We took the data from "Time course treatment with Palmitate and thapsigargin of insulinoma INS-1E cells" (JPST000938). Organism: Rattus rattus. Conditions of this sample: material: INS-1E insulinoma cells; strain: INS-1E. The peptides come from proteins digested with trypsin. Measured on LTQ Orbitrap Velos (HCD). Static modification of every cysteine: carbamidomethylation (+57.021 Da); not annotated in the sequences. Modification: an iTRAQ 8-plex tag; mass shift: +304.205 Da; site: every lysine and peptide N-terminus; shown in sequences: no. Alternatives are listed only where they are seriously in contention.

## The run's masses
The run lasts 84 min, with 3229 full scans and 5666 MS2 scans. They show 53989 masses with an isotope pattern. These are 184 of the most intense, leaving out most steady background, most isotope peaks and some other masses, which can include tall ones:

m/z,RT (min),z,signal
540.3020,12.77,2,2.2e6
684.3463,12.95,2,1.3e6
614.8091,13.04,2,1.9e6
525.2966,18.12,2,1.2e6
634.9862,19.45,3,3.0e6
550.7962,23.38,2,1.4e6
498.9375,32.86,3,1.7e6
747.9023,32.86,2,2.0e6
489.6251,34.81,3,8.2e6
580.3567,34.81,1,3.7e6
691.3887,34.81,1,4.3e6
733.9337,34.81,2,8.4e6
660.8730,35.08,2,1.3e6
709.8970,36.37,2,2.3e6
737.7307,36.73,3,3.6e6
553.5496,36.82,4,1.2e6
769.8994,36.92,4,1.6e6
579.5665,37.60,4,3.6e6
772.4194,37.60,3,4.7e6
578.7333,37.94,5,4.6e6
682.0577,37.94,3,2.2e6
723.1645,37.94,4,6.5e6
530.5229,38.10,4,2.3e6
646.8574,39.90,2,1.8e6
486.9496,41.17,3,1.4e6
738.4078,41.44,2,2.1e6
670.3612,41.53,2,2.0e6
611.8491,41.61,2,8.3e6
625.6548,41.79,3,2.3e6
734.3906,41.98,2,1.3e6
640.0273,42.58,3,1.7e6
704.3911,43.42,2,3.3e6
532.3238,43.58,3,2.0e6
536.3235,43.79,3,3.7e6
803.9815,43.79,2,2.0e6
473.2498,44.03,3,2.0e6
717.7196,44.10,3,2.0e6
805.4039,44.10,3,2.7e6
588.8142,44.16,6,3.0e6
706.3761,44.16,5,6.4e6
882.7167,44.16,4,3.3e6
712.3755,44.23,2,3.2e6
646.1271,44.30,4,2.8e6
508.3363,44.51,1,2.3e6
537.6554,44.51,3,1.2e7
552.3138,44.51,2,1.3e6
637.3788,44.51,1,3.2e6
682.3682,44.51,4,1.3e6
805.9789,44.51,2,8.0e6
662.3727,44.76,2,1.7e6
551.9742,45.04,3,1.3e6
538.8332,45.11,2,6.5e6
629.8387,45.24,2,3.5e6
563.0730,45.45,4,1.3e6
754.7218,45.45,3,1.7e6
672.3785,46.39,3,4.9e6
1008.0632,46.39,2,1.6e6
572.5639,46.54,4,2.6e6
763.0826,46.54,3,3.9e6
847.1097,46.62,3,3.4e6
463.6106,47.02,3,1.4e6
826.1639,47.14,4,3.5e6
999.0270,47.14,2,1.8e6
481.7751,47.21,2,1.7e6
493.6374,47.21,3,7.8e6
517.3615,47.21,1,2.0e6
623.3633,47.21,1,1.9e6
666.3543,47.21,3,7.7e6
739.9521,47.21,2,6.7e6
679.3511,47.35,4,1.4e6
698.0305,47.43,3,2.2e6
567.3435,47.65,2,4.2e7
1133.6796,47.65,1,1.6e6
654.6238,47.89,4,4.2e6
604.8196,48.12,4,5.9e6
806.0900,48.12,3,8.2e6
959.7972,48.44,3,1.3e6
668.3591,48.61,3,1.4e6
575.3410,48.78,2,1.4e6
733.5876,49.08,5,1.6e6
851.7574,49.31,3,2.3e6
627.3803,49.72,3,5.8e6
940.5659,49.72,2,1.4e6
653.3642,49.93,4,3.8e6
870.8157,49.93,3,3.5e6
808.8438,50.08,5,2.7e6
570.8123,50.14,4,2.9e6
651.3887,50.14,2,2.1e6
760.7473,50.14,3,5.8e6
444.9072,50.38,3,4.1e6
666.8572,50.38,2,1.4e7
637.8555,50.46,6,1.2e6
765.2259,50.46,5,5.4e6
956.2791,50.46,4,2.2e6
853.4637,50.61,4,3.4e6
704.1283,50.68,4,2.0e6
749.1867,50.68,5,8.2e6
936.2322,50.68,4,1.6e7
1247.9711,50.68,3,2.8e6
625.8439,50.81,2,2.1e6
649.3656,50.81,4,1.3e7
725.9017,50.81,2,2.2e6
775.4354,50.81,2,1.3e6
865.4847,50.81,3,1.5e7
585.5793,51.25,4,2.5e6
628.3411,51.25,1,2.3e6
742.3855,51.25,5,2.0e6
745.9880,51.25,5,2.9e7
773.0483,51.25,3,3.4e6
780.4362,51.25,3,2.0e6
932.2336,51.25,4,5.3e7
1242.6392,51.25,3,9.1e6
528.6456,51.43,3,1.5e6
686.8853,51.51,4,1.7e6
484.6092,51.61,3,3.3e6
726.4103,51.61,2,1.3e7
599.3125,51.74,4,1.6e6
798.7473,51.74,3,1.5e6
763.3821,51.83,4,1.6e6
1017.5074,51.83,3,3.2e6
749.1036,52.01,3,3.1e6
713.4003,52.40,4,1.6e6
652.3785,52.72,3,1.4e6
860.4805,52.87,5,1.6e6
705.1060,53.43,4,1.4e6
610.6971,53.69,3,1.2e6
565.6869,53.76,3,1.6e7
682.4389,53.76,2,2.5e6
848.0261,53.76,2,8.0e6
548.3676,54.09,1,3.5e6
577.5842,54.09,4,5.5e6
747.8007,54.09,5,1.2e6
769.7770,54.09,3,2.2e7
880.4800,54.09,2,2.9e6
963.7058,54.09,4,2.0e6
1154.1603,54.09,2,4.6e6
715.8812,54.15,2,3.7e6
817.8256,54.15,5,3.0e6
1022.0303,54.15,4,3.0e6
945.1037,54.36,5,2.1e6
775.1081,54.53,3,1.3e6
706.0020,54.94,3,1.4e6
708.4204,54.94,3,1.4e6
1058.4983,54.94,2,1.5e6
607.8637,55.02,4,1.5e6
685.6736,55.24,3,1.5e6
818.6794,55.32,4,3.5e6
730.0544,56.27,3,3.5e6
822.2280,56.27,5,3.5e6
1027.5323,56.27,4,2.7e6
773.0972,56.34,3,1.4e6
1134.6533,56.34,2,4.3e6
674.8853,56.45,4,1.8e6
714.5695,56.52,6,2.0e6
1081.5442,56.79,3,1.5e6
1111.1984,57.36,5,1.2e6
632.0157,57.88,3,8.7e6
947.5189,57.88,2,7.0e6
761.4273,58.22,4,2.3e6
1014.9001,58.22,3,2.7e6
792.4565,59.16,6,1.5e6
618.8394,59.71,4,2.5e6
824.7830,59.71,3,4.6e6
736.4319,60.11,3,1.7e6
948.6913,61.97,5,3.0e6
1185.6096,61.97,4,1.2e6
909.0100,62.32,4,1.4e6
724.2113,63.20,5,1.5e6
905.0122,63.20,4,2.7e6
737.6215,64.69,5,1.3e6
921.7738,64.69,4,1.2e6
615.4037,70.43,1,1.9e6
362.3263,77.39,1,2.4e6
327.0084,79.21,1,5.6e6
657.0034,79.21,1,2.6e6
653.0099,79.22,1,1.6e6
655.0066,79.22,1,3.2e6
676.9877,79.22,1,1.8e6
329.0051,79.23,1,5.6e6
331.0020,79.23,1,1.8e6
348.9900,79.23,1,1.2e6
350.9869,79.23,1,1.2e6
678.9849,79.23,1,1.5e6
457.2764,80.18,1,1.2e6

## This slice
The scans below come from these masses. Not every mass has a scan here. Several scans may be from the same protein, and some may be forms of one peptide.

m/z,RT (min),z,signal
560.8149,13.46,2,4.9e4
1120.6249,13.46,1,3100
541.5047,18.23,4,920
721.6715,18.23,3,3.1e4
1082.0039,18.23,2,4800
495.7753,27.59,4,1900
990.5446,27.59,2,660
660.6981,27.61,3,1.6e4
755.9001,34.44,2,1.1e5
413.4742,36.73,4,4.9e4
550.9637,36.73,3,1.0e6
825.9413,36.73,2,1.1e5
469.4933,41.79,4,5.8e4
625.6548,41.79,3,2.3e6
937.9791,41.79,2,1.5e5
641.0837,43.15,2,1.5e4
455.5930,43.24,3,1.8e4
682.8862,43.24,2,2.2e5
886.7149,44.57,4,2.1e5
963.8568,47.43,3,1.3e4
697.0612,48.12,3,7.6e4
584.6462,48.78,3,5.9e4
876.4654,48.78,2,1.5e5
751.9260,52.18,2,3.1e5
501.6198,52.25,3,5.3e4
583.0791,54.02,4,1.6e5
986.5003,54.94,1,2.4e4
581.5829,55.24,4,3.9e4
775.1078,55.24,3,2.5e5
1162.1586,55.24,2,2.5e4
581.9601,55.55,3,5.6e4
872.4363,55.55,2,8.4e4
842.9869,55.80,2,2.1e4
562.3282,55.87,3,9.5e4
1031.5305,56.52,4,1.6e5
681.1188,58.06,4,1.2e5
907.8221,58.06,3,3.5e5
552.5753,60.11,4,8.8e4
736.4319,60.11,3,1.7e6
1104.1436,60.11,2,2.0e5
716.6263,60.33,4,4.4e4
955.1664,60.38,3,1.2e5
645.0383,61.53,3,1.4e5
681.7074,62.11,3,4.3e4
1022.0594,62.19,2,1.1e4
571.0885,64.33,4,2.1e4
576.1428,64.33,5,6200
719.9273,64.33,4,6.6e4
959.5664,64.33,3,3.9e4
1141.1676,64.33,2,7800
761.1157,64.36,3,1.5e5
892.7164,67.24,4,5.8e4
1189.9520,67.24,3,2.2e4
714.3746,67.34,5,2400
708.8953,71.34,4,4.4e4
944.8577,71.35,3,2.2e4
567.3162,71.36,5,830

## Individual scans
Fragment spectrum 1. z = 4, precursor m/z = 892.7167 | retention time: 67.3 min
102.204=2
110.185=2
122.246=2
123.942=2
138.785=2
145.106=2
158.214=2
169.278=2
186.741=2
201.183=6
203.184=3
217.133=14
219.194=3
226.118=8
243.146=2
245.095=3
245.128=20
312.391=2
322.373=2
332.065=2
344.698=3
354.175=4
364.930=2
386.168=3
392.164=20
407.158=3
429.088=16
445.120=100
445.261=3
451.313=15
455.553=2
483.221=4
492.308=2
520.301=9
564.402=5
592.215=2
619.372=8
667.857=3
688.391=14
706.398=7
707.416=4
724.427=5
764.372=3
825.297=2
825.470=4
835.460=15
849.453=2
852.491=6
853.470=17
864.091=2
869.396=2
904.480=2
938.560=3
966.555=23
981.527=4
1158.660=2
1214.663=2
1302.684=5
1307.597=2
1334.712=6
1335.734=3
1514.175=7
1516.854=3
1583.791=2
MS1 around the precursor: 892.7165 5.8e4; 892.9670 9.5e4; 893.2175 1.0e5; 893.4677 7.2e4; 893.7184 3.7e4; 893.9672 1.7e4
First choice: SGAVSFIPFM(ox)PFISGFDLPQQEQCLK, 90%
Fragment ions:
| m/z | ion |
|---|---|
| 354.18 | internal-PQQ |
| 386.17 | internal-QQE |
| 392.16 | internal-PFM(ox) |
| 407.16 | internal-SGFD |
| 451.31 | y_1 |
| 483.22 | internal-PQQE |
| 492.31 | a_3 |
| 520.30 | b_3 |
| 564.40 | y_2 |
| 619.37 | b_4 |
| 667.86 | y_8++ |
| 688.39 | b_5-H2O |
| 706.40 | b_5 |
| 707.42 | y_3-NH3 |
| 724.43 | y_3 |
| 825.47 | a_6 |
| 835.46 | b_6-H2O |
| 852.49 | y_4 |
| 853.47 | b_6 |
| 938.56 | a_7 |
| 966.56 | b_7 |
| 981.53 | y_5 |
| 1334.71 | y_8 |
| 1335.73 | y_8 isotope |
| 1583.79 | b_12-H2O |

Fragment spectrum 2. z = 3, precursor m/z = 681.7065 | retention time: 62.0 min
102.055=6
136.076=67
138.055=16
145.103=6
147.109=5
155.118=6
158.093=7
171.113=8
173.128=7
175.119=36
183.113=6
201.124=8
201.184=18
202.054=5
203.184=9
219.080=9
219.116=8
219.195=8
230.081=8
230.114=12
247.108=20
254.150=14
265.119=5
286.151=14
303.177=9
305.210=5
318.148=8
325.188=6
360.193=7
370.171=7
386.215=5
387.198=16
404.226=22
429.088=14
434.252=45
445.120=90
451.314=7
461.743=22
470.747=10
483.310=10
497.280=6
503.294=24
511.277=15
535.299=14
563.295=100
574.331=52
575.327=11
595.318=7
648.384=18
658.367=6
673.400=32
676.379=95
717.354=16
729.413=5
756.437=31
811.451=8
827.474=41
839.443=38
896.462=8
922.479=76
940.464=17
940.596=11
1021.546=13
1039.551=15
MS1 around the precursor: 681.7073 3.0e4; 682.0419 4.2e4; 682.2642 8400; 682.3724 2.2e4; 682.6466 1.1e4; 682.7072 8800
First choice: EELYTVLAM(ox)VAVTQR, 99%
Fragment ions:
| m/z | ion |
|---|---|
| 102.06 | immonium E |
| 136.08 | immonium Y |
| 158.09 | y_1-NH3 |
| 171.11 | internal-VA |
| 173.13 | internal-TV-CO |
| 175.12 | y_1 |
| 183.11 | internal-TV-H2O |
| 201.12 | internal-TV |
| 219.08 | internal-AM(ox) |
| 219.12 | internal-M(ox)V-CO |
| 230.11 | internal-TQ |
| 247.11 | internal-M(ox)V |
| 265.12 | internal-YT |
| 286.15 | y_2-NH3 |
| 303.18 | y_2 |
| 305.21 | cleaved tag |
| 318.15 | internal-AM(ox)V |
| 386.22 | y_3-H2O |
| 387.20 | y_3-NH3 |
| 404.23 | y_3 |
| 434.25 | b_1 |
| 503.29 | y_4 |
| 535.30 | a_2 |
| 563.30 | b_2 |
| 574.33 | y_5 |
| 575.33 | y_5 isotope |
| 648.38 | a_3 |
| 658.37 | b_3-H2O |
| 673.40 | y_6 |
| 676.38 | b_3 |
| 756.44 | y_7-CH4SO |
| 811.45 | a_4 |
| 827.47 | y_8-CH4SO |
| 839.44 | b_4 |
| 922.48 | b_5-H2O |
| 1021.55 | b_6-H2O |
| 1039.55 | b_6 |

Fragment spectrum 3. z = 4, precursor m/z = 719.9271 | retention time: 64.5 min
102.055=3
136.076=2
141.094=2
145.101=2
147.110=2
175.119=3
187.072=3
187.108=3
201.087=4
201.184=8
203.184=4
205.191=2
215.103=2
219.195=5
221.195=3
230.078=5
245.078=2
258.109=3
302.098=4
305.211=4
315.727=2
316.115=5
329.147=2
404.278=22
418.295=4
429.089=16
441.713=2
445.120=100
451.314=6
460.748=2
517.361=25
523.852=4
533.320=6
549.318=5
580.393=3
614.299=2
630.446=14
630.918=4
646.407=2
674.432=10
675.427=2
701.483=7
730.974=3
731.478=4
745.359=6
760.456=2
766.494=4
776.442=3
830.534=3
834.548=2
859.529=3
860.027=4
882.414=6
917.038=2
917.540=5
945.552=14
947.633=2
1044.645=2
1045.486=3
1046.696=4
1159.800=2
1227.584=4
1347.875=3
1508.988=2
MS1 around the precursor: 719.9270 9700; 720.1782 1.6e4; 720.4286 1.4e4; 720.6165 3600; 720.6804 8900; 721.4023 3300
First choice: VIIAEDVDGEALSTLVLNRLK, 99%
Fragment ions:
| m/z | ion |
|---|---|
| 102.06 | immonium E |
| 258.11 | internal-GEA |
| 302.10 | internal-DGE |
| 305.21 | cleaved tag |
| 316.12 | internal-AED |
| 404.28 | b_1 |
| 451.31 | y_1 |
| 517.36 | b_2 |
| 523.85 | y_6++ |
| 580.39 | y_7++ |
| 630.45 | b_3 |
| 630.92 | y_8++ |
| 674.43 | y_9++ |
| 701.48 | b_4 |
| 730.97 | y_10++ |
| 731.48 | y_10++ isotope |
| 766.49 | y_11++ |
| 830.53 | b_5 |
| 834.55 | y_4 |
| 859.53 | y_13++ |
| 860.03 | y_13++ isotope |
| 917.04 | y_14++ |
| 945.55 | b_6 |
| 947.63 | y_5 |
| 1046.70 | y_6 |
| 1347.88 | y_9 |

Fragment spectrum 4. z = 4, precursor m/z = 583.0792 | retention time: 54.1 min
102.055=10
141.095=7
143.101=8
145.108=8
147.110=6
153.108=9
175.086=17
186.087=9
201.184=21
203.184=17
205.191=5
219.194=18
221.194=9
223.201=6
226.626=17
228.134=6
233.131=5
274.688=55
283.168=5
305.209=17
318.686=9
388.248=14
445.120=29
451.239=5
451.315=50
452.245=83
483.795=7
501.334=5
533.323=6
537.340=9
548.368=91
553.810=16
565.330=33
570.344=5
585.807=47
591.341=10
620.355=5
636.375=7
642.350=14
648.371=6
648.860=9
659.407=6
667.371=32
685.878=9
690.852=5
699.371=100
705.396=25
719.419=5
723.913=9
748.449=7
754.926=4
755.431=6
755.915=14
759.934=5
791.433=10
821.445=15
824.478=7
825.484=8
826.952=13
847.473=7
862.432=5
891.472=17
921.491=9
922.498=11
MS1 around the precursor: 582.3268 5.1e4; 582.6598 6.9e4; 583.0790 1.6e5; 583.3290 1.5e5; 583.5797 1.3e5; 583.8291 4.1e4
First choice: M(ox)IAGQVLDINLAAEPK plus a sodium ion in place of a proton (+21.982 Da), site not determined, 90%
Fragment ions:
| m/z | ion |
|---|---|
| 102.06 | immonium E |
| 274.69 | y_2++ |
| 305.21 | cleaved tag |
| 451.32 | y_1 |
| 452.25 | b_1 |
| 501.33 | b_2-CH4SO |
| 537.34 | a_2 |
| 548.37 | y_2 |
| 565.33 | b_2 |
| 648.86 | y_9++ |
| 659.41 | y_3-H2O |
| 705.40 | y_10++ |
| 748.45 | y_4 |
| 754.93 | y_11++ |
| 755.43 | y_11++ isotope |
| 821.45 | b_5 |
| 847.47 | y_13++ |

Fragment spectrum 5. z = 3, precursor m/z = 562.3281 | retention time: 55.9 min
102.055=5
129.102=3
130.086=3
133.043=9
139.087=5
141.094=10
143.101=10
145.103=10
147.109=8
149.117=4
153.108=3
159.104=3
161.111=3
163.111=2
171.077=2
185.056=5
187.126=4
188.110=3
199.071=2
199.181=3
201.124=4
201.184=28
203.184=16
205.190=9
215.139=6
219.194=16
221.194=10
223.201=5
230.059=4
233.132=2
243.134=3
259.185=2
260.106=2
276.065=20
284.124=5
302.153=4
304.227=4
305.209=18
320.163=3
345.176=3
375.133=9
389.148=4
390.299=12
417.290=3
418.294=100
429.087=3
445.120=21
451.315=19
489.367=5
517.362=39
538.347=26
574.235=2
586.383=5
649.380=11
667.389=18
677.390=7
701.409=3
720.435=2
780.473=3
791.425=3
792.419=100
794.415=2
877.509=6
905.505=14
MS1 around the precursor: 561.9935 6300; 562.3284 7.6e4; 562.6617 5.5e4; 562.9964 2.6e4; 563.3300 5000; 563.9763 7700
First choice: IVCDLIESK, 99%
Fragment ions:
| m/z | ion |
|---|---|
| 102.06 | immonium E |
| 133.04 | immonium C(cam) |
| 215.14 | internal-IE-CO |
| 243.13 | internal-IE |
| 260.11 | internal-VC |
| 276.07 | internal-CD |
| 305.21 | cleaved tag |
| 375.13 | internal-VCD |
| 389.15 | internal-CDL |
| 390.30 | a_1 |
| 418.29 | b_1 |
| 451.32 | y_1 |
| 489.37 | a_2 |
| 517.36 | b_2 |
| 538.35 | y_2 |
| 649.38 | y_3-H2O |
| 667.39 | y_3 |
| 677.39 | b_3 |
| 780.47 | y_4 |
| 792.42 | b_4 |
| 877.51 | a_5 |
| 905.51 | b_5 |

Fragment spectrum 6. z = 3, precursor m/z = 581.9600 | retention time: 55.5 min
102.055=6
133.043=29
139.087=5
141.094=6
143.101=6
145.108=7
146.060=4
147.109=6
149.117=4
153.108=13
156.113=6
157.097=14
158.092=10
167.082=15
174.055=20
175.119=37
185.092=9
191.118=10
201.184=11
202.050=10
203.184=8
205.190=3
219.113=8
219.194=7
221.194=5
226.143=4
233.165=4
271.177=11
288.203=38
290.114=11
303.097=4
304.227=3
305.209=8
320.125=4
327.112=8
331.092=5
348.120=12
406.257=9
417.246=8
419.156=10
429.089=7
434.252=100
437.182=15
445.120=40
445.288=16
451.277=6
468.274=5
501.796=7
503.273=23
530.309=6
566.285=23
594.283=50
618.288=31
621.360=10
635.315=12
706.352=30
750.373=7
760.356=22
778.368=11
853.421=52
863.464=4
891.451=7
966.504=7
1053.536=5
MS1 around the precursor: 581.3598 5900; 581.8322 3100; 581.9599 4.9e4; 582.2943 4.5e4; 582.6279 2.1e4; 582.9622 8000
First choice: ECPSIFAW(diox)EIR, 90%
Fragment ions:
| m/z | ion |
|---|---|
| 102.06 | immonium E |
| 133.04 | immonium C(cam) |
| 157.10 | internal-PS-CO |
| 158.09 | y_1-NH3 |
| 167.08 | internal-PS-H2O |
| 175.12 | y_1 |
| 185.09 | internal-PS |
| 191.12 | internal-FA-CO |
| 219.11 | internal-FA |
| 271.18 | y_2-NH3 |
| 288.20 | y_2 |
| 290.11 | internal-AW(diox) |
| 305.21 | cleaved tag |
| 320.13 | internal-W(diox)E-CO |
| 348.12 | internal-W(diox)E |
| 406.26 | a_1 |
| 417.25 | y_3 |
| 419.16 | internal-AW(diox)E |
| 434.25 | b_1 |
| 437.18 | internal-FAW(diox) |
| 566.29 | a_2 |
| 594.28 | b_2 |
| 618.29 | y_4-NH3 |
| 635.32 | y_4 |
| 706.35 | y_5 |
| 750.37 | a_4 |
| 760.36 | b_4-H2O |
| 778.37 | b_4 |
| 853.42 | y_6 |
| 863.46 | a_5 |
| 891.45 | b_5 |
| 966.50 | y_7 |
| 1053.54 | y_8 |

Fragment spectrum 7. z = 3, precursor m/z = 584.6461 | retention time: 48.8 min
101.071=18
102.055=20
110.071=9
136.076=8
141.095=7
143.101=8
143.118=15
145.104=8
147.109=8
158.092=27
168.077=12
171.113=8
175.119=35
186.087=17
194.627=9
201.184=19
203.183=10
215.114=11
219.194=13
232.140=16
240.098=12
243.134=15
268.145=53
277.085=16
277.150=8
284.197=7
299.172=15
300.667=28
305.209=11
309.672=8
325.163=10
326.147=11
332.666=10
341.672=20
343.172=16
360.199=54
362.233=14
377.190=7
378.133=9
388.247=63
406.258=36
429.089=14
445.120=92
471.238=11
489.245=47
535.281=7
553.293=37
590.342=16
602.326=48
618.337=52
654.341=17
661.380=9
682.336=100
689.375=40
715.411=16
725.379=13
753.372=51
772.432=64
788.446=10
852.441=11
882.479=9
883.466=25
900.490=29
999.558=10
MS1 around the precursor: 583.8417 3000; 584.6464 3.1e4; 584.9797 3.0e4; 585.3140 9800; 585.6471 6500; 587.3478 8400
First choice: TM(ox)EAVQGLLEQGR, 99%
Fragment ions:
| m/z | ion |
|---|---|
| 101.07 | immonium Q |
| 102.06 | immonium E |
| 143.12 | internal-AV-CO |
| 158.09 | y_1-NH3 |
| 171.11 | internal-AV |
| 175.12 | y_1 |
| 186.09 | internal-QG |
| 215.11 | y_2-NH3 |
| 232.14 | y_2 |
| 243.13 | internal-LE |
| 277.09 | internal-M(ox)E |
| 284.20 | internal-GLL |
| 299.17 | internal-AVQ |
| 305.21 | cleaved tag |
| 343.17 | y_3-NH3 |
| 360.20 | y_3 |
| 406.26 | b_1 |
| 471.24 | y_4-H2O |
| 489.25 | y_4 |
| 535.28 | b_2-H2O |
| 553.29 | b_2 |
| 602.33 | y_5 |
| 618.34 | b_3-CH4SO |
| 654.34 | a_3 |
| 682.34 | b_3 |
| 689.38 | b_4-CH4SO |
| 715.41 | y_6 |
| 725.38 | a_4 |
| 753.37 | b_4 |
| 772.43 | y_7 |
| 788.45 | b_5-CH4SO |
| 852.44 | b_5 |
| 882.48 | y_8-H2O |
| 883.47 | y_8-NH3 |
| 900.49 | y_8 |
| 999.56 | y_9 |

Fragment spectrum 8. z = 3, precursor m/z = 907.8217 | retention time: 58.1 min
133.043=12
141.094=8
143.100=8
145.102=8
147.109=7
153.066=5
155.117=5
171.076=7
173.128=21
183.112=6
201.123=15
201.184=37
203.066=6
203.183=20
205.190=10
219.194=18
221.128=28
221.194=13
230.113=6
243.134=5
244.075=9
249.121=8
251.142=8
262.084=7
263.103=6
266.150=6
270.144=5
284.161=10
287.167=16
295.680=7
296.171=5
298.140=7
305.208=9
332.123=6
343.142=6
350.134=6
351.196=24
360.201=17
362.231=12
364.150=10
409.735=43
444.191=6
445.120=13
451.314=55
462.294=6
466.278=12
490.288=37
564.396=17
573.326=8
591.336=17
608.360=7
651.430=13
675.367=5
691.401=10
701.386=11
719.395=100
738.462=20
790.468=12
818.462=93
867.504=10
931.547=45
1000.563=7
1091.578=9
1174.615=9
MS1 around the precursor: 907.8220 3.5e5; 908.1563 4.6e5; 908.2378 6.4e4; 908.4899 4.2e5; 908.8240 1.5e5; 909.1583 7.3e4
First choice: GQTQVLCTVTFDSLESSIK, 99%
Fragment ions:
| m/z | ion |
|---|---|
| 133.04 | immonium C(cam) |
| 173.13 | internal-TV-CO |
| 183.11 | internal-TV-H2O |
| 201.12 | internal-TV |
| 203.07 | internal-DS |
| 221.13 | internal-TF-CO |
| 230.11 | internal-QT |
| 243.13 | internal-LE |
| 244.08 | internal-CT-H2O |
| 249.12 | internal-TF |
| 262.08 | internal-CT |
| 263.10 | internal-FD |
| 305.21 | cleaved tag |
| 332.12 | internal-FDS-H2O |
| 350.13 | internal-FDS |
| 362.23 | b_1 |
| 364.15 | internal-TFD |
| 451.31 | y_1 |
| 462.29 | a_2 |
| 490.29 | b_2 |
| 564.40 | y_2 |
| 573.33 | b_3-H2O |
| 591.34 | b_3 |
| 651.43 | y_3 |
| 691.40 | a_4 |
| 701.39 | b_4-H2O |
| 719.40 | b_4 |
| 738.46 | y_4 |
| 790.47 | a_5 |
| 818.46 | b_5 |
| 867.50 | y_5 |
| 931.55 | b_6 |
| 1091.58 | b_7 |
| 1174.62 | b_8-H2O |

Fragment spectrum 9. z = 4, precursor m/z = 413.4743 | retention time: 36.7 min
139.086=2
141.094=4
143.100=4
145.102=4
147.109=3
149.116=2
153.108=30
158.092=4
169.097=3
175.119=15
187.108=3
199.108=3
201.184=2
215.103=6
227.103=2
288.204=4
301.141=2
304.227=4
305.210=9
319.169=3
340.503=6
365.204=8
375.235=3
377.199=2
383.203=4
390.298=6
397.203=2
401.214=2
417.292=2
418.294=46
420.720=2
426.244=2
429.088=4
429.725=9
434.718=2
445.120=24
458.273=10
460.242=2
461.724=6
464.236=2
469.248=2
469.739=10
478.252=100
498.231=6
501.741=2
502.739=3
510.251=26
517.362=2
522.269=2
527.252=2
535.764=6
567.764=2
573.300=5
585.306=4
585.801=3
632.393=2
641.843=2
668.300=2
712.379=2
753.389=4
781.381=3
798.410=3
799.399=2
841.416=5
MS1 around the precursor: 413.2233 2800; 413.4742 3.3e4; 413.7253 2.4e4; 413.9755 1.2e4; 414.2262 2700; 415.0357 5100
First choice: LVDPERDM(ox)SLR, 99%
Fragment ions:
| m/z | ion |
|---|---|
| 158.09 | y_1-NH3 |
| 175.12 | y_1 |
| 288.20 | y_2 |
| 305.21 | cleaved tag |
| 340.50 | y_8+++ |
| 365.20 | y_6-CH4SO++ |
| 375.24 | y_3 |
| 383.20 | internal-PER |
| 390.30 | a_1 |
| 397.20 | y_6++ |
| 418.29 | b_1 |
| 429.73 | y_7-CH4SO++ |
| 458.27 | y_4-CH4SO |
| 461.72 | y_7++ |
| 478.25 | y_8-CH4SO++ |
| 498.23 | internal-DPER |
| 501.74 | y_8-NH3++ |
| 510.25 | y_8++ |
| 517.36 | b_2 |
| 522.27 | y_4 |
| 535.76 | y_9-CH4SO++ |
| 567.76 | y_9++ |
| 573.30 | y_5-CH4SO |
| 632.39 | b_3 |

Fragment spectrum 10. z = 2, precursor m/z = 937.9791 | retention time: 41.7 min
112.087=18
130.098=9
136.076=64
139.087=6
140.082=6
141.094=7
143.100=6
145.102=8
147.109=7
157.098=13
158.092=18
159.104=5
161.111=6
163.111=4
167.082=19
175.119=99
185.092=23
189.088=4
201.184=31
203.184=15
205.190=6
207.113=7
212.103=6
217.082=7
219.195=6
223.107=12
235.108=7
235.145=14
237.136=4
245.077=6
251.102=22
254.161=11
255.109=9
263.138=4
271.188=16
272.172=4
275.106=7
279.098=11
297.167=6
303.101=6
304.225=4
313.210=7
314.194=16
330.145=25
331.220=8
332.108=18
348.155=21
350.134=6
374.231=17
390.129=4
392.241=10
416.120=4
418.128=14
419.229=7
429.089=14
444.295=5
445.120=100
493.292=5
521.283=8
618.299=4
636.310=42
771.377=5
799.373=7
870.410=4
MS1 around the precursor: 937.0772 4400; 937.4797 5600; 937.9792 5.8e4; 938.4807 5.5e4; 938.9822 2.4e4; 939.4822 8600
First choice: SEDYALPSYVDRR, 99%
Fragment ions:
| m/z | ion |
|---|---|
| 112.09 | immonium R-NH3 |
| 136.08 | immonium Y |
| 158.09 | y_1-NH3 |
| 175.12 | y_1 |
| 313.21 | y_2-H2O |
| 314.19 | y_2-NH3 |
| 330.15 | internal-PSY-H2O |
| 331.22 | y_2 |
| 348.16 | internal-PSY |
| 350.13 | internal-DYA |
| 392.24 | b_1 |
| 493.29 | a_2 |
| 521.28 | b_2 |
| 618.30 | b_3-H2O |
| 636.31 | b_3 |
| 771.38 | a_4 |
| 799.37 | b_4 |
| 870.41 | b_5 |

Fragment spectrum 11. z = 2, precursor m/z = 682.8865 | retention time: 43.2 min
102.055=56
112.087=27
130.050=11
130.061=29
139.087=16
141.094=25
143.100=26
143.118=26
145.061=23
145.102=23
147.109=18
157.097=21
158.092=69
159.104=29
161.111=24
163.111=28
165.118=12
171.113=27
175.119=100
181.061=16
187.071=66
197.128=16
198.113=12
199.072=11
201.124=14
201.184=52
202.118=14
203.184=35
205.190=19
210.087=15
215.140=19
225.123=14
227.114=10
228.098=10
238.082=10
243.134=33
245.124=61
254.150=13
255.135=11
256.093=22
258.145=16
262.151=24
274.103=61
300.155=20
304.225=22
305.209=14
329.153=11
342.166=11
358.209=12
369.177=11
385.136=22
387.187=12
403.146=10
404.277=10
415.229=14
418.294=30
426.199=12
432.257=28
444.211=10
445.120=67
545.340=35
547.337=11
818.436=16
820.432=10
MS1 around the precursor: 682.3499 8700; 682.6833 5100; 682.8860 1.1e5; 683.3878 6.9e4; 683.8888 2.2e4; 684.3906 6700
First choice: IESGELGLSR, 99%
Fragment ions:
| m/z | ion |
|---|---|
| 102.06 | immonium E |
| 112.09 | immonium R-NH3 |
| 158.09 | y_1-NH3 |
| 175.12 | y_1 |
| 245.12 | y_2-NH3 |
| 256.09 | internal-ESG-H2O |
| 258.15 | internal-GLS |
| 262.15 | y_2 |
| 274.10 | internal-ESG |
| 300.16 | internal-GEL |
| 305.21 | cleaved tag |
| 358.21 | y_3-NH3 |
| 387.19 | internal-SGEL |
| 403.15 | internal-ESGE |
| 415.23 | y_4-NH3 |
| 418.29 | b_1 |
| 432.26 | y_4 |
| 545.34 | y_5 |
| 547.34 | b_2 |
| 818.44 | y_8 |
| 820.43 | b_5 |

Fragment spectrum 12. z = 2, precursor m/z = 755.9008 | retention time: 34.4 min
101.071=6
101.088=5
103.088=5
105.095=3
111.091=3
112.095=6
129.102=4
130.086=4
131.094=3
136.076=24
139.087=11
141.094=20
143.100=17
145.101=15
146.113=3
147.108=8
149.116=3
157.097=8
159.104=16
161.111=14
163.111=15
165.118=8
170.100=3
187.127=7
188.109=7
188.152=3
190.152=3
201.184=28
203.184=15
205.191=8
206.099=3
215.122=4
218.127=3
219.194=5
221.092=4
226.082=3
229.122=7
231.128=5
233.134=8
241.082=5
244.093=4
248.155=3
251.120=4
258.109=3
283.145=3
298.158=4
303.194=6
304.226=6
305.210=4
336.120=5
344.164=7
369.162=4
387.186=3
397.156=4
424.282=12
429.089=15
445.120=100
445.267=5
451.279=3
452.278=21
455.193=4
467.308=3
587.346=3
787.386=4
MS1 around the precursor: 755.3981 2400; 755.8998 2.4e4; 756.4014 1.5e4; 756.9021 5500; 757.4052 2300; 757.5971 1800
First choice: unassigned

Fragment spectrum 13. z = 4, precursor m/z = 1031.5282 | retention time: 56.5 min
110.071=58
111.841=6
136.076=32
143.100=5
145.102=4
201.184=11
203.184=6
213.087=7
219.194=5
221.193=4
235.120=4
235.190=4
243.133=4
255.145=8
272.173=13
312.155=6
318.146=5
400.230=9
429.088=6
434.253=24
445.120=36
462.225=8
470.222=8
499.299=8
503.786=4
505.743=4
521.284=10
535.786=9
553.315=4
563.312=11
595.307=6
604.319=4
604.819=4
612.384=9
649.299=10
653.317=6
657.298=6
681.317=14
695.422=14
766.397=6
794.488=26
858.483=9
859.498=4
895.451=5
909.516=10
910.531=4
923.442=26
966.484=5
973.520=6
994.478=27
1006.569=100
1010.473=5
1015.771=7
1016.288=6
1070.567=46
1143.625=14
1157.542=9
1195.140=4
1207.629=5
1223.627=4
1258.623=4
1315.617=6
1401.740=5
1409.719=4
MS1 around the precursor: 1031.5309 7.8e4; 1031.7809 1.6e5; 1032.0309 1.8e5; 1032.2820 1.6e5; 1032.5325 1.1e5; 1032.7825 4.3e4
First choice: not identified

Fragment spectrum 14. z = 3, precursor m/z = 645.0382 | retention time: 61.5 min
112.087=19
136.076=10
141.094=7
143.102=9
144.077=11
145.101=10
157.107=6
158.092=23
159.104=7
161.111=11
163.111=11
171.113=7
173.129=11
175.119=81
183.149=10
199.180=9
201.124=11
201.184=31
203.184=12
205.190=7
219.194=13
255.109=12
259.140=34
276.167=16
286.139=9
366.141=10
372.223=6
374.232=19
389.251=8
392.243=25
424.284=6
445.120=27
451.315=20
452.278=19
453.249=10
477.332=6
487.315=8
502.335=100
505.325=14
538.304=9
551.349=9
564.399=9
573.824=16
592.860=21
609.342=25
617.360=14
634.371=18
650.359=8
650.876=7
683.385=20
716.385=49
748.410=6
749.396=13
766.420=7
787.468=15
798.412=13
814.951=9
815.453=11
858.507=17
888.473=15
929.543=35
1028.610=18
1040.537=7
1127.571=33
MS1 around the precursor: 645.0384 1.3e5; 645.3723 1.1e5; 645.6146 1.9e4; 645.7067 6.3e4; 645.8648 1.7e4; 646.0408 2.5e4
First choice: SLEDRVAAAVDLITR, 99%
Fragment ions:
| m/z | ion |
|---|---|
| 112.09 | immonium R-NH3 |
| 157.11 | y_1-H2O |
| 158.09 | y_1-NH3 |
| 171.11 | internal-VA |
| 175.12 | y_1 |
| 259.14 | y_2-NH3 |
| 276.17 | y_2 |
| 286.14 | internal-AVD |
| 372.22 | y_3-NH3 |
| 389.25 | y_3 |
| 392.24 | b_1 |
| 453.25 | b_5++ |
| 477.33 | a_2 |
| 487.32 | b_2-H2O |
| 502.34 | y_4 |
| 505.33 | b_2 |
| 538.30 | b_7++ |
| 573.82 | b_8++ |
| 592.86 | y_11++ |
| 609.34 | b_9++ |
| 617.36 | y_5 |
| 634.37 | b_3 |
| 716.39 | b_11++ |
| 749.40 | b_4 |
| 787.47 | y_7 |
| 858.51 | y_8 |
| 888.47 | b_5-NH3 |
| 929.54 | y_9 |
| 1028.61 | y_10 |

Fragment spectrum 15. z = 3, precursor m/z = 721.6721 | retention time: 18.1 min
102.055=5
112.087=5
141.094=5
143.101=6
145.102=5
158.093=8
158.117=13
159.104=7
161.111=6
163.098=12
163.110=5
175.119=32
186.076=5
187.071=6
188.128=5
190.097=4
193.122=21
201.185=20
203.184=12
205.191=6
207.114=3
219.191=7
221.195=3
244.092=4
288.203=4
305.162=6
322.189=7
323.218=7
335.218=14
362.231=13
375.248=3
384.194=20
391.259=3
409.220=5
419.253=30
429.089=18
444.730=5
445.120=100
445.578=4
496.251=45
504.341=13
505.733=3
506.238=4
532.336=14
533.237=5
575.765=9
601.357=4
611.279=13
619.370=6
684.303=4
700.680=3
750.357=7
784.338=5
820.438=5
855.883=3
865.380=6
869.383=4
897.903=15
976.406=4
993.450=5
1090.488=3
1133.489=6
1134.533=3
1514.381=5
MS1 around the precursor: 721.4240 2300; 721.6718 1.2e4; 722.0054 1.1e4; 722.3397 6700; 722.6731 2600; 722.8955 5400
First choice: GGISSGGEGM(ox)QDRDSSFR, 99%
Fragment ions:
| m/z | ion |
|---|---|
| 102.06 | immonium E |
| 112.09 | immonium R-NH3 |
| 158.09 | y_1-NH3 |
| 175.12 | y_1 |
| 244.09 | internal-GGE |
| 305.16 | y_2-NH3 |
| 322.19 | y_2 |
| 362.23 | b_1 |
| 384.19 | y_6++ |
| 391.26 | a_2 |
| 409.22 | y_3 |
| 419.25 | b_2 |
| 496.25 | y_4 |
| 504.34 | a_3 |
| 505.73 | y_8++ |
| 506.24 | y_8++ isotope |
| 532.34 | b_3 |
| 601.36 | b_4-H2O |
| 611.28 | y_5 |
| 619.37 | b_4 |
| 750.36 | y_6-NH3 |
| 820.44 | b_7 |
| 865.38 | y_7-NH3 |
| 869.38 | b_15-NH3++ |
| 993.45 | y_8-NH3 |

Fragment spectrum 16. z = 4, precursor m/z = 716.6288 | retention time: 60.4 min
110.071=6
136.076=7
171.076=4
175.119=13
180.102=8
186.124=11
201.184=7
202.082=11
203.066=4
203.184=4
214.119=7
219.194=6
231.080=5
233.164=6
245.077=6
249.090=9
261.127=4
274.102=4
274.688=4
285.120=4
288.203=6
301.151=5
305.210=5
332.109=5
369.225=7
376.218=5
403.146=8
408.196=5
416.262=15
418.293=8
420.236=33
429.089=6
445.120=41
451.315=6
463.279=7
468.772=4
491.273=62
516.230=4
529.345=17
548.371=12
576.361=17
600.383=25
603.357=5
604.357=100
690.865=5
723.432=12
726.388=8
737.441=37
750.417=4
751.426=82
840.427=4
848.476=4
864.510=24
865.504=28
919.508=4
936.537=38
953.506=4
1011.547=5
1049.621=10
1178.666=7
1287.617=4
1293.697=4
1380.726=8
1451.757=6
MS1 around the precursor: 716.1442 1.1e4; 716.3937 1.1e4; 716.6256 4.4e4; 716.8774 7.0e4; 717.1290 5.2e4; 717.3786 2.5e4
First choice: DAIFIM(ox)TSNVASDEIAQHALQLR, 99%
Fragment ions:
| m/z | ion |
|---|---|
| 110.07 | immonium H |
| 175.12 | y_1 |
| 186.12 | internal-NV-CO |
| 202.08 | internal-SN |
| 203.07 | internal-SD |
| 214.12 | internal-NV |
| 231.08 | internal-M(ox)T-H2O |
| 245.08 | internal-DE |
| 249.09 | internal-M(ox)T |
| 261.13 | internal-IM(ox) |
| 274.10 | internal-ASD |
| 288.20 | y_2 |
| 301.15 | internal-SNV |
| 305.21 | cleaved tag |
| 332.11 | internal-SDE |
| 369.23 | y_6++ |
| 403.15 | internal-ASDE |
| 408.20 | internal-FIM(ox) |
| 416.26 | y_3 |
| 420.24 | b_1 |
| 463.28 | a_2 |
| 468.77 | y_8++ |
| 491.27 | b_2 |
| 529.35 | y_4 |
| 576.36 | a_3 |
| 600.38 | y_5 |
| 604.36 | b_3 |
| 690.87 | y_12++ |
| 723.43 | a_4 |
| 726.39 | y_13++ |
| 737.44 | y_6 |
| 751.43 | b_4 |
| 848.48 | y_7-NH3 |
| 864.51 | b_5 |
| 865.50 | y_7 |
| 919.51 | y_8-NH3 |
| 936.54 | y_8 |
| 1011.55 | b_6 |
| 1049.62 | y_9 |
| 1178.67 | y_10 |
| 1293.70 | y_11 |
| 1380.73 | y_12 |
| 1451.76 | y_13 |

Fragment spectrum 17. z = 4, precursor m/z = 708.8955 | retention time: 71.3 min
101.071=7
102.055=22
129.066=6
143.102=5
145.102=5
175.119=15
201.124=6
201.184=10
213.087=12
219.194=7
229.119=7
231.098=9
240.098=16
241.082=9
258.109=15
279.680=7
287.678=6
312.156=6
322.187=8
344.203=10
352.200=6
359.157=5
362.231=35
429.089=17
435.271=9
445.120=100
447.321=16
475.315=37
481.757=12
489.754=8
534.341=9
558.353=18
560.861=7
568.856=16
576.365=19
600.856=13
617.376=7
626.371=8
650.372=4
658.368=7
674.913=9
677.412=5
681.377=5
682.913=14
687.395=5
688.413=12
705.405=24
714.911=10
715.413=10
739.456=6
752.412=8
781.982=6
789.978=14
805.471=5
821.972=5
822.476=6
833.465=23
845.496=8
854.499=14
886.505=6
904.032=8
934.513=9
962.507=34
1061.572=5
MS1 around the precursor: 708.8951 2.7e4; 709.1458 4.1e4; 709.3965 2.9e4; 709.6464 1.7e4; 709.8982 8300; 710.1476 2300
First choice: GLTEQEVETILDKAM(diox)VLFR, 90%
Fragment ions:
| m/z | ion |
|---|---|
| 101.07 | immonium Q |
| 102.06 | immonium E |
| 175.12 | y_1 |
| 322.19 | y_2 |
| 359.16 | internal-TEQ |
| 362.23 | b_1 |
| 435.27 | y_3 |
| 447.32 | a_2 |
| 475.32 | b_2 |
| 534.34 | y_4 |
| 558.35 | b_3-H2O |
| 576.37 | b_3 |
| 600.86 | y_7++ |
| 658.37 | y_8++ |
| 677.41 | a_4 |
| 687.40 | b_4-H2O |
| 705.41 | b_4 |
| 714.91 | y_9++ |
| 715.41 | y_9++ isotope |
| 805.47 | a_5 |
| 821.97 | y_11++ |
| 822.48 | y_11++ isotope |
| 833.47 | b_5 |
| 886.51 | y_12++ |
| 934.51 | a_6 |
| 962.51 | b_6 |
| 1061.57 | b_7 |

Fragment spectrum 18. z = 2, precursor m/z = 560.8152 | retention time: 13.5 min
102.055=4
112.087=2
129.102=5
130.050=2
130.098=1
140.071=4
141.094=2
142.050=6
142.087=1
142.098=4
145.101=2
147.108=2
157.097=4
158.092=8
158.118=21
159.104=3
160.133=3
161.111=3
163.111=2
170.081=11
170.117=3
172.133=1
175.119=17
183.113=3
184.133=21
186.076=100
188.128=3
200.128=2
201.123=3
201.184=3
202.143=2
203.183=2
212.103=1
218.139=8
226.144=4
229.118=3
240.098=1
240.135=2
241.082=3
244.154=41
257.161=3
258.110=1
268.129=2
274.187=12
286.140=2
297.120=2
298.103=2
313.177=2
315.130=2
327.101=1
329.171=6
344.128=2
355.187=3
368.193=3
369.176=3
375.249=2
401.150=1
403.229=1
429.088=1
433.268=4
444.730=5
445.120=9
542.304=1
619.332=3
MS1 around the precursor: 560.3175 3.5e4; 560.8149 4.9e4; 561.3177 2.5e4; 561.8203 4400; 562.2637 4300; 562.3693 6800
First choice: QEGVEVR, 90%
Fragment ions:
| m/z | ion |
|---|---|
| 102.06 | immonium E |
| 112.09 | immonium R-NH3 |
| 158.09 | y_1-NH3 |
| 175.12 | y_1 |
| 257.16 | y_2-NH3 |
| 274.19 | y_2 |
| 403.23 | y_3 |
| 433.27 | b_1 |
| 619.33 | b_3 |

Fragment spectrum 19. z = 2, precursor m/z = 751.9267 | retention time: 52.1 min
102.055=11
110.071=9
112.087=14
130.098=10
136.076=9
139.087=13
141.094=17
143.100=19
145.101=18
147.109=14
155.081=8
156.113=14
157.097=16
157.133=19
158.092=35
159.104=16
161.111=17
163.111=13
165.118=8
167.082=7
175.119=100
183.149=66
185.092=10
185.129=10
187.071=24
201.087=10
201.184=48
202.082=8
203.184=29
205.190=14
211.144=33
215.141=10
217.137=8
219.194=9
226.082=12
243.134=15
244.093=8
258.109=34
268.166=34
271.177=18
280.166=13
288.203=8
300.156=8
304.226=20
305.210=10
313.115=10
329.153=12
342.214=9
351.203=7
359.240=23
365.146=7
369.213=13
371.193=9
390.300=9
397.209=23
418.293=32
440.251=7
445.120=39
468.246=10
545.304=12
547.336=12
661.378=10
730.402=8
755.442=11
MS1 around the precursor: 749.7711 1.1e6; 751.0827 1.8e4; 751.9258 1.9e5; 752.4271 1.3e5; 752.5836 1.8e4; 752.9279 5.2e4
First choice: LENSPLGEALR, 99%
Fragment ions:
| m/z | ion |
|---|---|
| 102.06 | immonium E |
| 112.09 | immonium R-NH3 |
| 158.09 | y_1-NH3 |
| 175.12 | y_1 |
| 258.11 | internal-GEA |
| 268.17 | internal-PLG |
| 271.18 | y_2-NH3 |
| 288.20 | y_2 |
| 300.16 | internal-LGE |
| 305.21 | cleaved tag |
| 342.21 | y_3-NH3 |
| 359.24 | y_3 |
| 371.19 | internal-LGEA |
| 390.30 | a_1 |
| 397.21 | internal-PLGE |
| 418.29 | b_1 |
| 468.25 | internal-PLGEA |
| 545.30 | y_5 |
| 547.34 | b_2 |
| 661.38 | b_3 |
| 730.40 | b_4-H2O |
| 755.44 | y_7 |

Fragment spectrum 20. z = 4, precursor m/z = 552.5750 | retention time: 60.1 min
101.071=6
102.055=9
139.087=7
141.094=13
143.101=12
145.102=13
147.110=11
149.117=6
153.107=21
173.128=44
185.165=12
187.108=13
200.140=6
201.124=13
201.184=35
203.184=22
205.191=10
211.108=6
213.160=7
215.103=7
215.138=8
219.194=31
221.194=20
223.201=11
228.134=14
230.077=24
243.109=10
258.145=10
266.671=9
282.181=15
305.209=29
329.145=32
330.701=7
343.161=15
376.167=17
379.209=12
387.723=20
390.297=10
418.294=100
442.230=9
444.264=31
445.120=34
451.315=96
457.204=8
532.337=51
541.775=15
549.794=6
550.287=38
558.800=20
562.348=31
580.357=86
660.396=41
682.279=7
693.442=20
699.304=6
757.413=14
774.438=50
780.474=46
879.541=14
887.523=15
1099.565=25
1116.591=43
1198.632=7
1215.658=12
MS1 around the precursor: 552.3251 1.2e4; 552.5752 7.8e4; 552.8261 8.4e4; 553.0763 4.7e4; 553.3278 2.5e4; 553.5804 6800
First choice: LNQNLNDVLVSLEK, 99%
Fragment ions:
| m/z | ion |
|---|---|
| 101.07 | immonium Q |
| 102.06 | immonium E |
| 173.13 | internal-SL-CO |
| 185.17 | internal-VL-CO |
| 187.11 | internal-VS |
| 200.14 | internal-NL-CO |
| 201.12 | internal-SL |
| 213.16 | internal-VL |
| 215.10 | internal-DV |
| 228.13 | internal-NL |
| 230.08 | internal-ND |
| 243.11 | internal-NQ |
| 305.21 | cleaved tag |
| 329.15 | internal-NDV |
| 343.16 | internal-LND |
| 387.72 | y_11++++ |
| 390.30 | a_1 |
| 418.29 | b_1 |
| 442.23 | internal-LNDV |
| 451.32 | y_1 |
| 457.20 | internal-NLND |
| 532.34 | b_2 |
| 562.35 | y_2-H2O |
| 580.36 | y_2 |
| 660.40 | b_3 |
| 693.44 | y_3 |
| 757.41 | b_4-NH3 |
| 774.44 | b_4 |
| 780.47 | y_4 |
| 879.54 | y_5 |
| 887.52 | b_5 |
| 1099.57 | b_7-NH3 |
| 1116.59 | b_7 |
| 1198.63 | b_8-NH3 |
| 1215.66 | b_8 |

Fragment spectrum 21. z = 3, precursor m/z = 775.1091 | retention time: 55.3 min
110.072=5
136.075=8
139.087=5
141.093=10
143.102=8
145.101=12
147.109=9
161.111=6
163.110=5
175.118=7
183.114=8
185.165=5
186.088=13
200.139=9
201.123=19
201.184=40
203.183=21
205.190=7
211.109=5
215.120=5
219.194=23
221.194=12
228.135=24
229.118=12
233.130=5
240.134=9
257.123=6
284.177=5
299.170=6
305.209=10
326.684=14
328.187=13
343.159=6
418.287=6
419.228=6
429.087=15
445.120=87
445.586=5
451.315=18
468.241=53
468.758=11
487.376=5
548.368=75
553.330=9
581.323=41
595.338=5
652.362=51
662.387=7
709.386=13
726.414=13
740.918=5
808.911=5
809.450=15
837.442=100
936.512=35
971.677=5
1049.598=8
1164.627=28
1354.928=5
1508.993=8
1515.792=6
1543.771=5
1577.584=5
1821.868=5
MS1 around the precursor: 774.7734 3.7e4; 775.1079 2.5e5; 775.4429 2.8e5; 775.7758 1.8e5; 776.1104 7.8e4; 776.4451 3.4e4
First choice: M(diox)IAGQVLDINLAAEPK, 90%
Fragment ions:
| m/z | ion |
|---|---|
| 186.09 | internal-GQ |
| 200.14 | internal-QV-CO |
| 201.12 | internal-LD-CO |
| 228.14 | internal-QV |
| 229.12 | internal-LD |
| 257.12 | internal-AGQ |
| 299.17 | internal-NLA |
| 305.21 | cleaved tag |
| 328.19 | internal-VLD |
| 343.16 | internal-DIN |
| 451.32 | y_1 |
| 468.24 | b_1 |
| 548.37 | y_2 |
| 553.33 | a_2 |
| 581.32 | b_2 |
| 652.36 | b_3 |
| 709.39 | b_4 |
| 809.45 | a_5 |
| 837.44 | b_5 |
| 936.51 | b_6 |
| 1049.60 | b_7 |
| 1164.63 | b_8 |

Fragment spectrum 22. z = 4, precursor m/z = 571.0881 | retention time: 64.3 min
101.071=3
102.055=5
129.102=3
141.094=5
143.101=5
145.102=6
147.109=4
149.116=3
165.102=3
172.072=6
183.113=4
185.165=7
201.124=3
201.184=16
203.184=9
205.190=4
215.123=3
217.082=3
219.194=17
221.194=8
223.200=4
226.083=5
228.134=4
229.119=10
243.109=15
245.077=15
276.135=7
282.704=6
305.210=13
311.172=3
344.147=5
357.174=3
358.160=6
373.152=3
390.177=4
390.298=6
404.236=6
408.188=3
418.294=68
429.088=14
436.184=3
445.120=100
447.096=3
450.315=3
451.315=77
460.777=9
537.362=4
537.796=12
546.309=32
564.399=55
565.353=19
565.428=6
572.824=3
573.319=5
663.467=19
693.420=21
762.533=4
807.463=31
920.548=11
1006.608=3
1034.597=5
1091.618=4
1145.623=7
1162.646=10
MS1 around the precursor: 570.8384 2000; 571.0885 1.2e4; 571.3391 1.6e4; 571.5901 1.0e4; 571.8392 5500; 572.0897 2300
First choice: IFQNLNGALDEVVLK, 99%
Fragment ions:
| m/z | ion |
|---|---|
| 101.07 | immonium Q |
| 102.06 | immonium E |
| 172.07 | internal-NG |
| 201.12 | internal-LD-CO |
| 217.08 | internal-DE-CO |
| 228.13 | internal-NL |
| 229.12 | internal-LD |
| 243.11 | internal-QN |
| 245.08 | internal-DE |
| 276.14 | internal-FQ |
| 282.70 | y_2++ |
| 305.21 | cleaved tag |
| 344.15 | internal-DEV |
| 357.17 | internal-GALD |
| 358.16 | internal-LDE |
| 390.18 | internal-FQN |
| 390.30 | a_1 |
| 418.29 | b_1 |
| 451.32 | y_1 |
| 537.36 | a_2 |
| 564.40 | y_2 |
| 663.47 | y_3 |
| 693.42 | b_3 |
| 762.53 | y_4 |
| 807.46 | b_4 |
| 920.55 | b_5 |
| 1006.61 | y_6 |
| 1034.60 | b_6 |
| 1091.62 | b_7 |
| 1145.62 | b_8-NH3 |
| 1162.65 | b_8 |

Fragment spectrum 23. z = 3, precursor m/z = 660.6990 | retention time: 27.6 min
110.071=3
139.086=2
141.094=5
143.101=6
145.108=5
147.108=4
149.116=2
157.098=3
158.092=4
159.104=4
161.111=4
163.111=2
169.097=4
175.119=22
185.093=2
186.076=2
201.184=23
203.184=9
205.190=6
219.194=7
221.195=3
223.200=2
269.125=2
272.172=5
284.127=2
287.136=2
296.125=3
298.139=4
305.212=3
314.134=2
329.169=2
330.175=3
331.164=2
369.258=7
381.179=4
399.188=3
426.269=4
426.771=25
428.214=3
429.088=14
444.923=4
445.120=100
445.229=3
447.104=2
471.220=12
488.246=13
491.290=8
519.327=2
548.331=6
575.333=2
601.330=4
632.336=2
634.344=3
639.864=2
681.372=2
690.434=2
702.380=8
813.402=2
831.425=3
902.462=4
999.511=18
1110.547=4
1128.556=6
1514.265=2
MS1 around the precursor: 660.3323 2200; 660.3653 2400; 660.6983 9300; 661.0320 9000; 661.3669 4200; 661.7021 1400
First choice: KDEPAETLPSER, 99%
Fragment ions:
| m/z | ion |
|---|---|
| 158.09 | y_1-NH3 |
| 175.12 | y_1 |
| 287.14 | y_2-NH3 |
| 296.13 | internal-PSE-H2O |
| 298.14 | internal-EPA |
| 305.21 | cleaved tag |
| 314.13 | internal-PSE |
| 369.26 | b_1++ |
| 399.19 | internal-PAET |
| 426.77 | b_2++ |
| 471.22 | y_4-NH3 |
| 488.25 | y_4 |
| 491.29 | b_3++ |
| 575.33 | b_5++ |
| 601.33 | y_5 |
| 639.86 | b_6++ |
| 681.37 | b_7-H2O++ |
| 702.38 | y_6 |
| 813.40 | y_7-H2O |
| 831.43 | y_7 |
| 902.46 | y_8 |
| 999.51 | y_9 |
| 1110.55 | y_10-H2O |
| 1128.56 | y_10 |

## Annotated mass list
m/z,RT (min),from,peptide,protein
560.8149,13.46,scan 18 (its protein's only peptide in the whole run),QEGVEVR,Uxs1 (rests on one peptide)
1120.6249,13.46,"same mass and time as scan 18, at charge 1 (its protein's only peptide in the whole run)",QEGVEVR,Uxs1 (rests on one peptide)
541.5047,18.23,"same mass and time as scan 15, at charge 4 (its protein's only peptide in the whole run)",GGISSGGEGM(ox)QDRDSSFR,Akap8 (rests on one peptide)
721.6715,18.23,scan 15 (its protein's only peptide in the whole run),GGISSGGEGM(ox)QDRDSSFR,Akap8 (rests on one peptide)
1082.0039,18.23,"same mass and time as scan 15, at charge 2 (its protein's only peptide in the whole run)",GGISSGGEGM(ox)QDRDSSFR,Akap8 (rests on one peptide)
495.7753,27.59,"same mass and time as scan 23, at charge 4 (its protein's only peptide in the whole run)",KDEPAETLPSER,Rad18 (rests on one peptide)
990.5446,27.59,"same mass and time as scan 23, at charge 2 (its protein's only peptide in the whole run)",KDEPAETLPSER,Rad18 (rests on one peptide)
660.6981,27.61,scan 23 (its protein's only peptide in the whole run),KDEPAETLPSER,Rad18 (rests on one peptide)
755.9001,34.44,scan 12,not assigned,-
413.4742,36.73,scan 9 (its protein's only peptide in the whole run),LVDPERDM(ox)SLR,Caprin1 (rests on one peptide)
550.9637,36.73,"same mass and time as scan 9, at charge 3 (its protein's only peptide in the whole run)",LVDPERDM(ox)SLR,Caprin1 (rests on one peptide)
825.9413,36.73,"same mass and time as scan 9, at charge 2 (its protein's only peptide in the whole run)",LVDPERDM(ox)SLR,Caprin1 (rests on one peptide)
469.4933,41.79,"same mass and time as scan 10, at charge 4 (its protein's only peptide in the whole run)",SEDYALPSYVDRR,Cox4i1 (rests on one peptide)
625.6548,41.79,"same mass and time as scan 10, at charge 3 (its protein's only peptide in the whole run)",SEDYALPSYVDRR,Cox4i1 (rests on one peptide)
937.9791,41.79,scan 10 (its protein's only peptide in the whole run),SEDYALPSYVDRR,Cox4i1 (rests on one peptide)
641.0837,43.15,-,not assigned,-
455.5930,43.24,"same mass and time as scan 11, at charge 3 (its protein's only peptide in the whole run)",IESGELGLSR,Efcab14 (rests on one peptide)
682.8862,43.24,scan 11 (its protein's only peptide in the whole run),IESGELGLSR,Efcab14 (rests on one peptide)
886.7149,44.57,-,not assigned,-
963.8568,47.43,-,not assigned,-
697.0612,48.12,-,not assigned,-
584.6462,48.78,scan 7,TM(ox)EAVQGLLEQGR,Fasn
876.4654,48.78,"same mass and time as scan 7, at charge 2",TM(ox)EAVQGLLEQGR,Fasn
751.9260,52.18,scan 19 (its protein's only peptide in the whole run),LENSPLGEALR,Ociad1 (rests on one peptide)
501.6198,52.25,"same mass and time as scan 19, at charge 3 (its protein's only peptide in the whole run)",LENSPLGEALR,Ociad1 (rests on one peptide)
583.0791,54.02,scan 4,M(ox)IAGQVLDINLAAEPK + a sodium ion in place of a proton (+21.982 Da) (site open),Hnrnpc
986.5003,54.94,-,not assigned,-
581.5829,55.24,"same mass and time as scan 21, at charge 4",M(diox)IAGQVLDINLAAEPK,Hnrnpc
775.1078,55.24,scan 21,M(diox)IAGQVLDINLAAEPK,Hnrnpc
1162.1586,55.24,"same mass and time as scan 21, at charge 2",M(diox)IAGQVLDINLAAEPK,Hnrnpc
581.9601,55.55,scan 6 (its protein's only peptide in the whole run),ECPSIFAW(diox)EIR,Pax6 (rests on one peptide)
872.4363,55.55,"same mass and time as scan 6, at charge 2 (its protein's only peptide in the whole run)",ECPSIFAW(diox)EIR,Pax6 (rests on one peptide)
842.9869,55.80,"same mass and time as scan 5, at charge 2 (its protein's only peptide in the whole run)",IVCDLIESK,Myo1e (rests on one peptide)
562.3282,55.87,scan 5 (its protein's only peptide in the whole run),IVCDLIESK,Myo1e (rests on one peptide)
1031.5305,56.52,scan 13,not assigned,-
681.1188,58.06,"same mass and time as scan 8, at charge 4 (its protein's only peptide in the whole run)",GQTQVLCTVTFDSLESSIK,Pnpt1 (rests on one peptide)
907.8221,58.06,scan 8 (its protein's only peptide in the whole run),GQTQVLCTVTFDSLESSIK,Pnpt1 (rests on one peptide)
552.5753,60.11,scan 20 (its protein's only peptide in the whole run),LNQNLNDVLVSLEK,Bin1 (rests on one peptide)
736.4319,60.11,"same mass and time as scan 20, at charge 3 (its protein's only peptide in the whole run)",LNQNLNDVLVSLEK,Bin1 (rests on one peptide)
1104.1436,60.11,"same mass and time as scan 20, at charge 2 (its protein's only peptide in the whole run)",LNQNLNDVLVSLEK,Bin1 (rests on one peptide)
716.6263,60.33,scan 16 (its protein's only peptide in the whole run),DAIFIM(ox)TSNVASDEIAQHALQLR,Clpb (rests on one peptide)
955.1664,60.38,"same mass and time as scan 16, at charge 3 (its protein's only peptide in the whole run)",DAIFIM(ox)TSNVASDEIAQHALQLR,Clpb (rests on one peptide)
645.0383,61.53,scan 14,SLEDRVAAAVDLITR,Fasn
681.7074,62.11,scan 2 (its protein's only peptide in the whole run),EELYTVLAM(ox)VAVTQR,Synrg (rests on one peptide)
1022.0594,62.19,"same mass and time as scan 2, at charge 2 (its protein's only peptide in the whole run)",EELYTVLAM(ox)VAVTQR,Synrg (rests on one peptide)
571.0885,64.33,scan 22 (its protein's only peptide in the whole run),IFQNLNGALDEVVLK,Plod3 (rests on one peptide)
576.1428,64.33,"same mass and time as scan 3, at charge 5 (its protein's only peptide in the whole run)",VIIAEDVDGEALSTLVLNRLK,Hspd1 (rests on one peptide)
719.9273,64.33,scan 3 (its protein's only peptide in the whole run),VIIAEDVDGEALSTLVLNRLK,Hspd1 (rests on one peptide)
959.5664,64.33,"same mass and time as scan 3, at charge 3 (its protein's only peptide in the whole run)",VIIAEDVDGEALSTLVLNRLK,Hspd1 (rests on one peptide)
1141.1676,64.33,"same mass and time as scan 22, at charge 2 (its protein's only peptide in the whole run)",IFQNLNGALDEVVLK,Plod3 (rests on one peptide)
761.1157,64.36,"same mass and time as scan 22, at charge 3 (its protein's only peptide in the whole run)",IFQNLNGALDEVVLK,Plod3 (rests on one peptide)
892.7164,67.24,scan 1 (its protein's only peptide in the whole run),SGAVSFIPFM(ox)PFISGFDLPQQEQCLK,Ifi47 (rests on one peptide)
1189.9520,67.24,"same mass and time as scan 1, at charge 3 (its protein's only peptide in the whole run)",SGAVSFIPFM(ox)PFISGFDLPQQEQCLK,Ifi47 (rests on one peptide)
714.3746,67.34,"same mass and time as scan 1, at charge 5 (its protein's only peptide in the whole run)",SGAVSFIPFM(ox)PFISGFDLPQQEQCLK,Ifi47 (rests on one peptide)
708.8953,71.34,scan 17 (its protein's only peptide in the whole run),GLTEQEVETILDKAM(diox)VLFR,Cul3 (rests on one peptide)
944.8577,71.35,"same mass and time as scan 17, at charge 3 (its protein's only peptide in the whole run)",GLTEQEVETILDKAM(diox)VLFR,Cul3 (rests on one peptide)
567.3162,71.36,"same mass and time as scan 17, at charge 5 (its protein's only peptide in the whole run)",GLTEQEVETILDKAM(diox)VLFR,Cul3 (rests on one peptide)

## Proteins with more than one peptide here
- Scans 7 and 14: 2 peptides of Fatty acid synthase (Fasn, P12785, Rattus norvegicus). These scans cover residues 430-442 and 2386-2400 of its 2505 residues.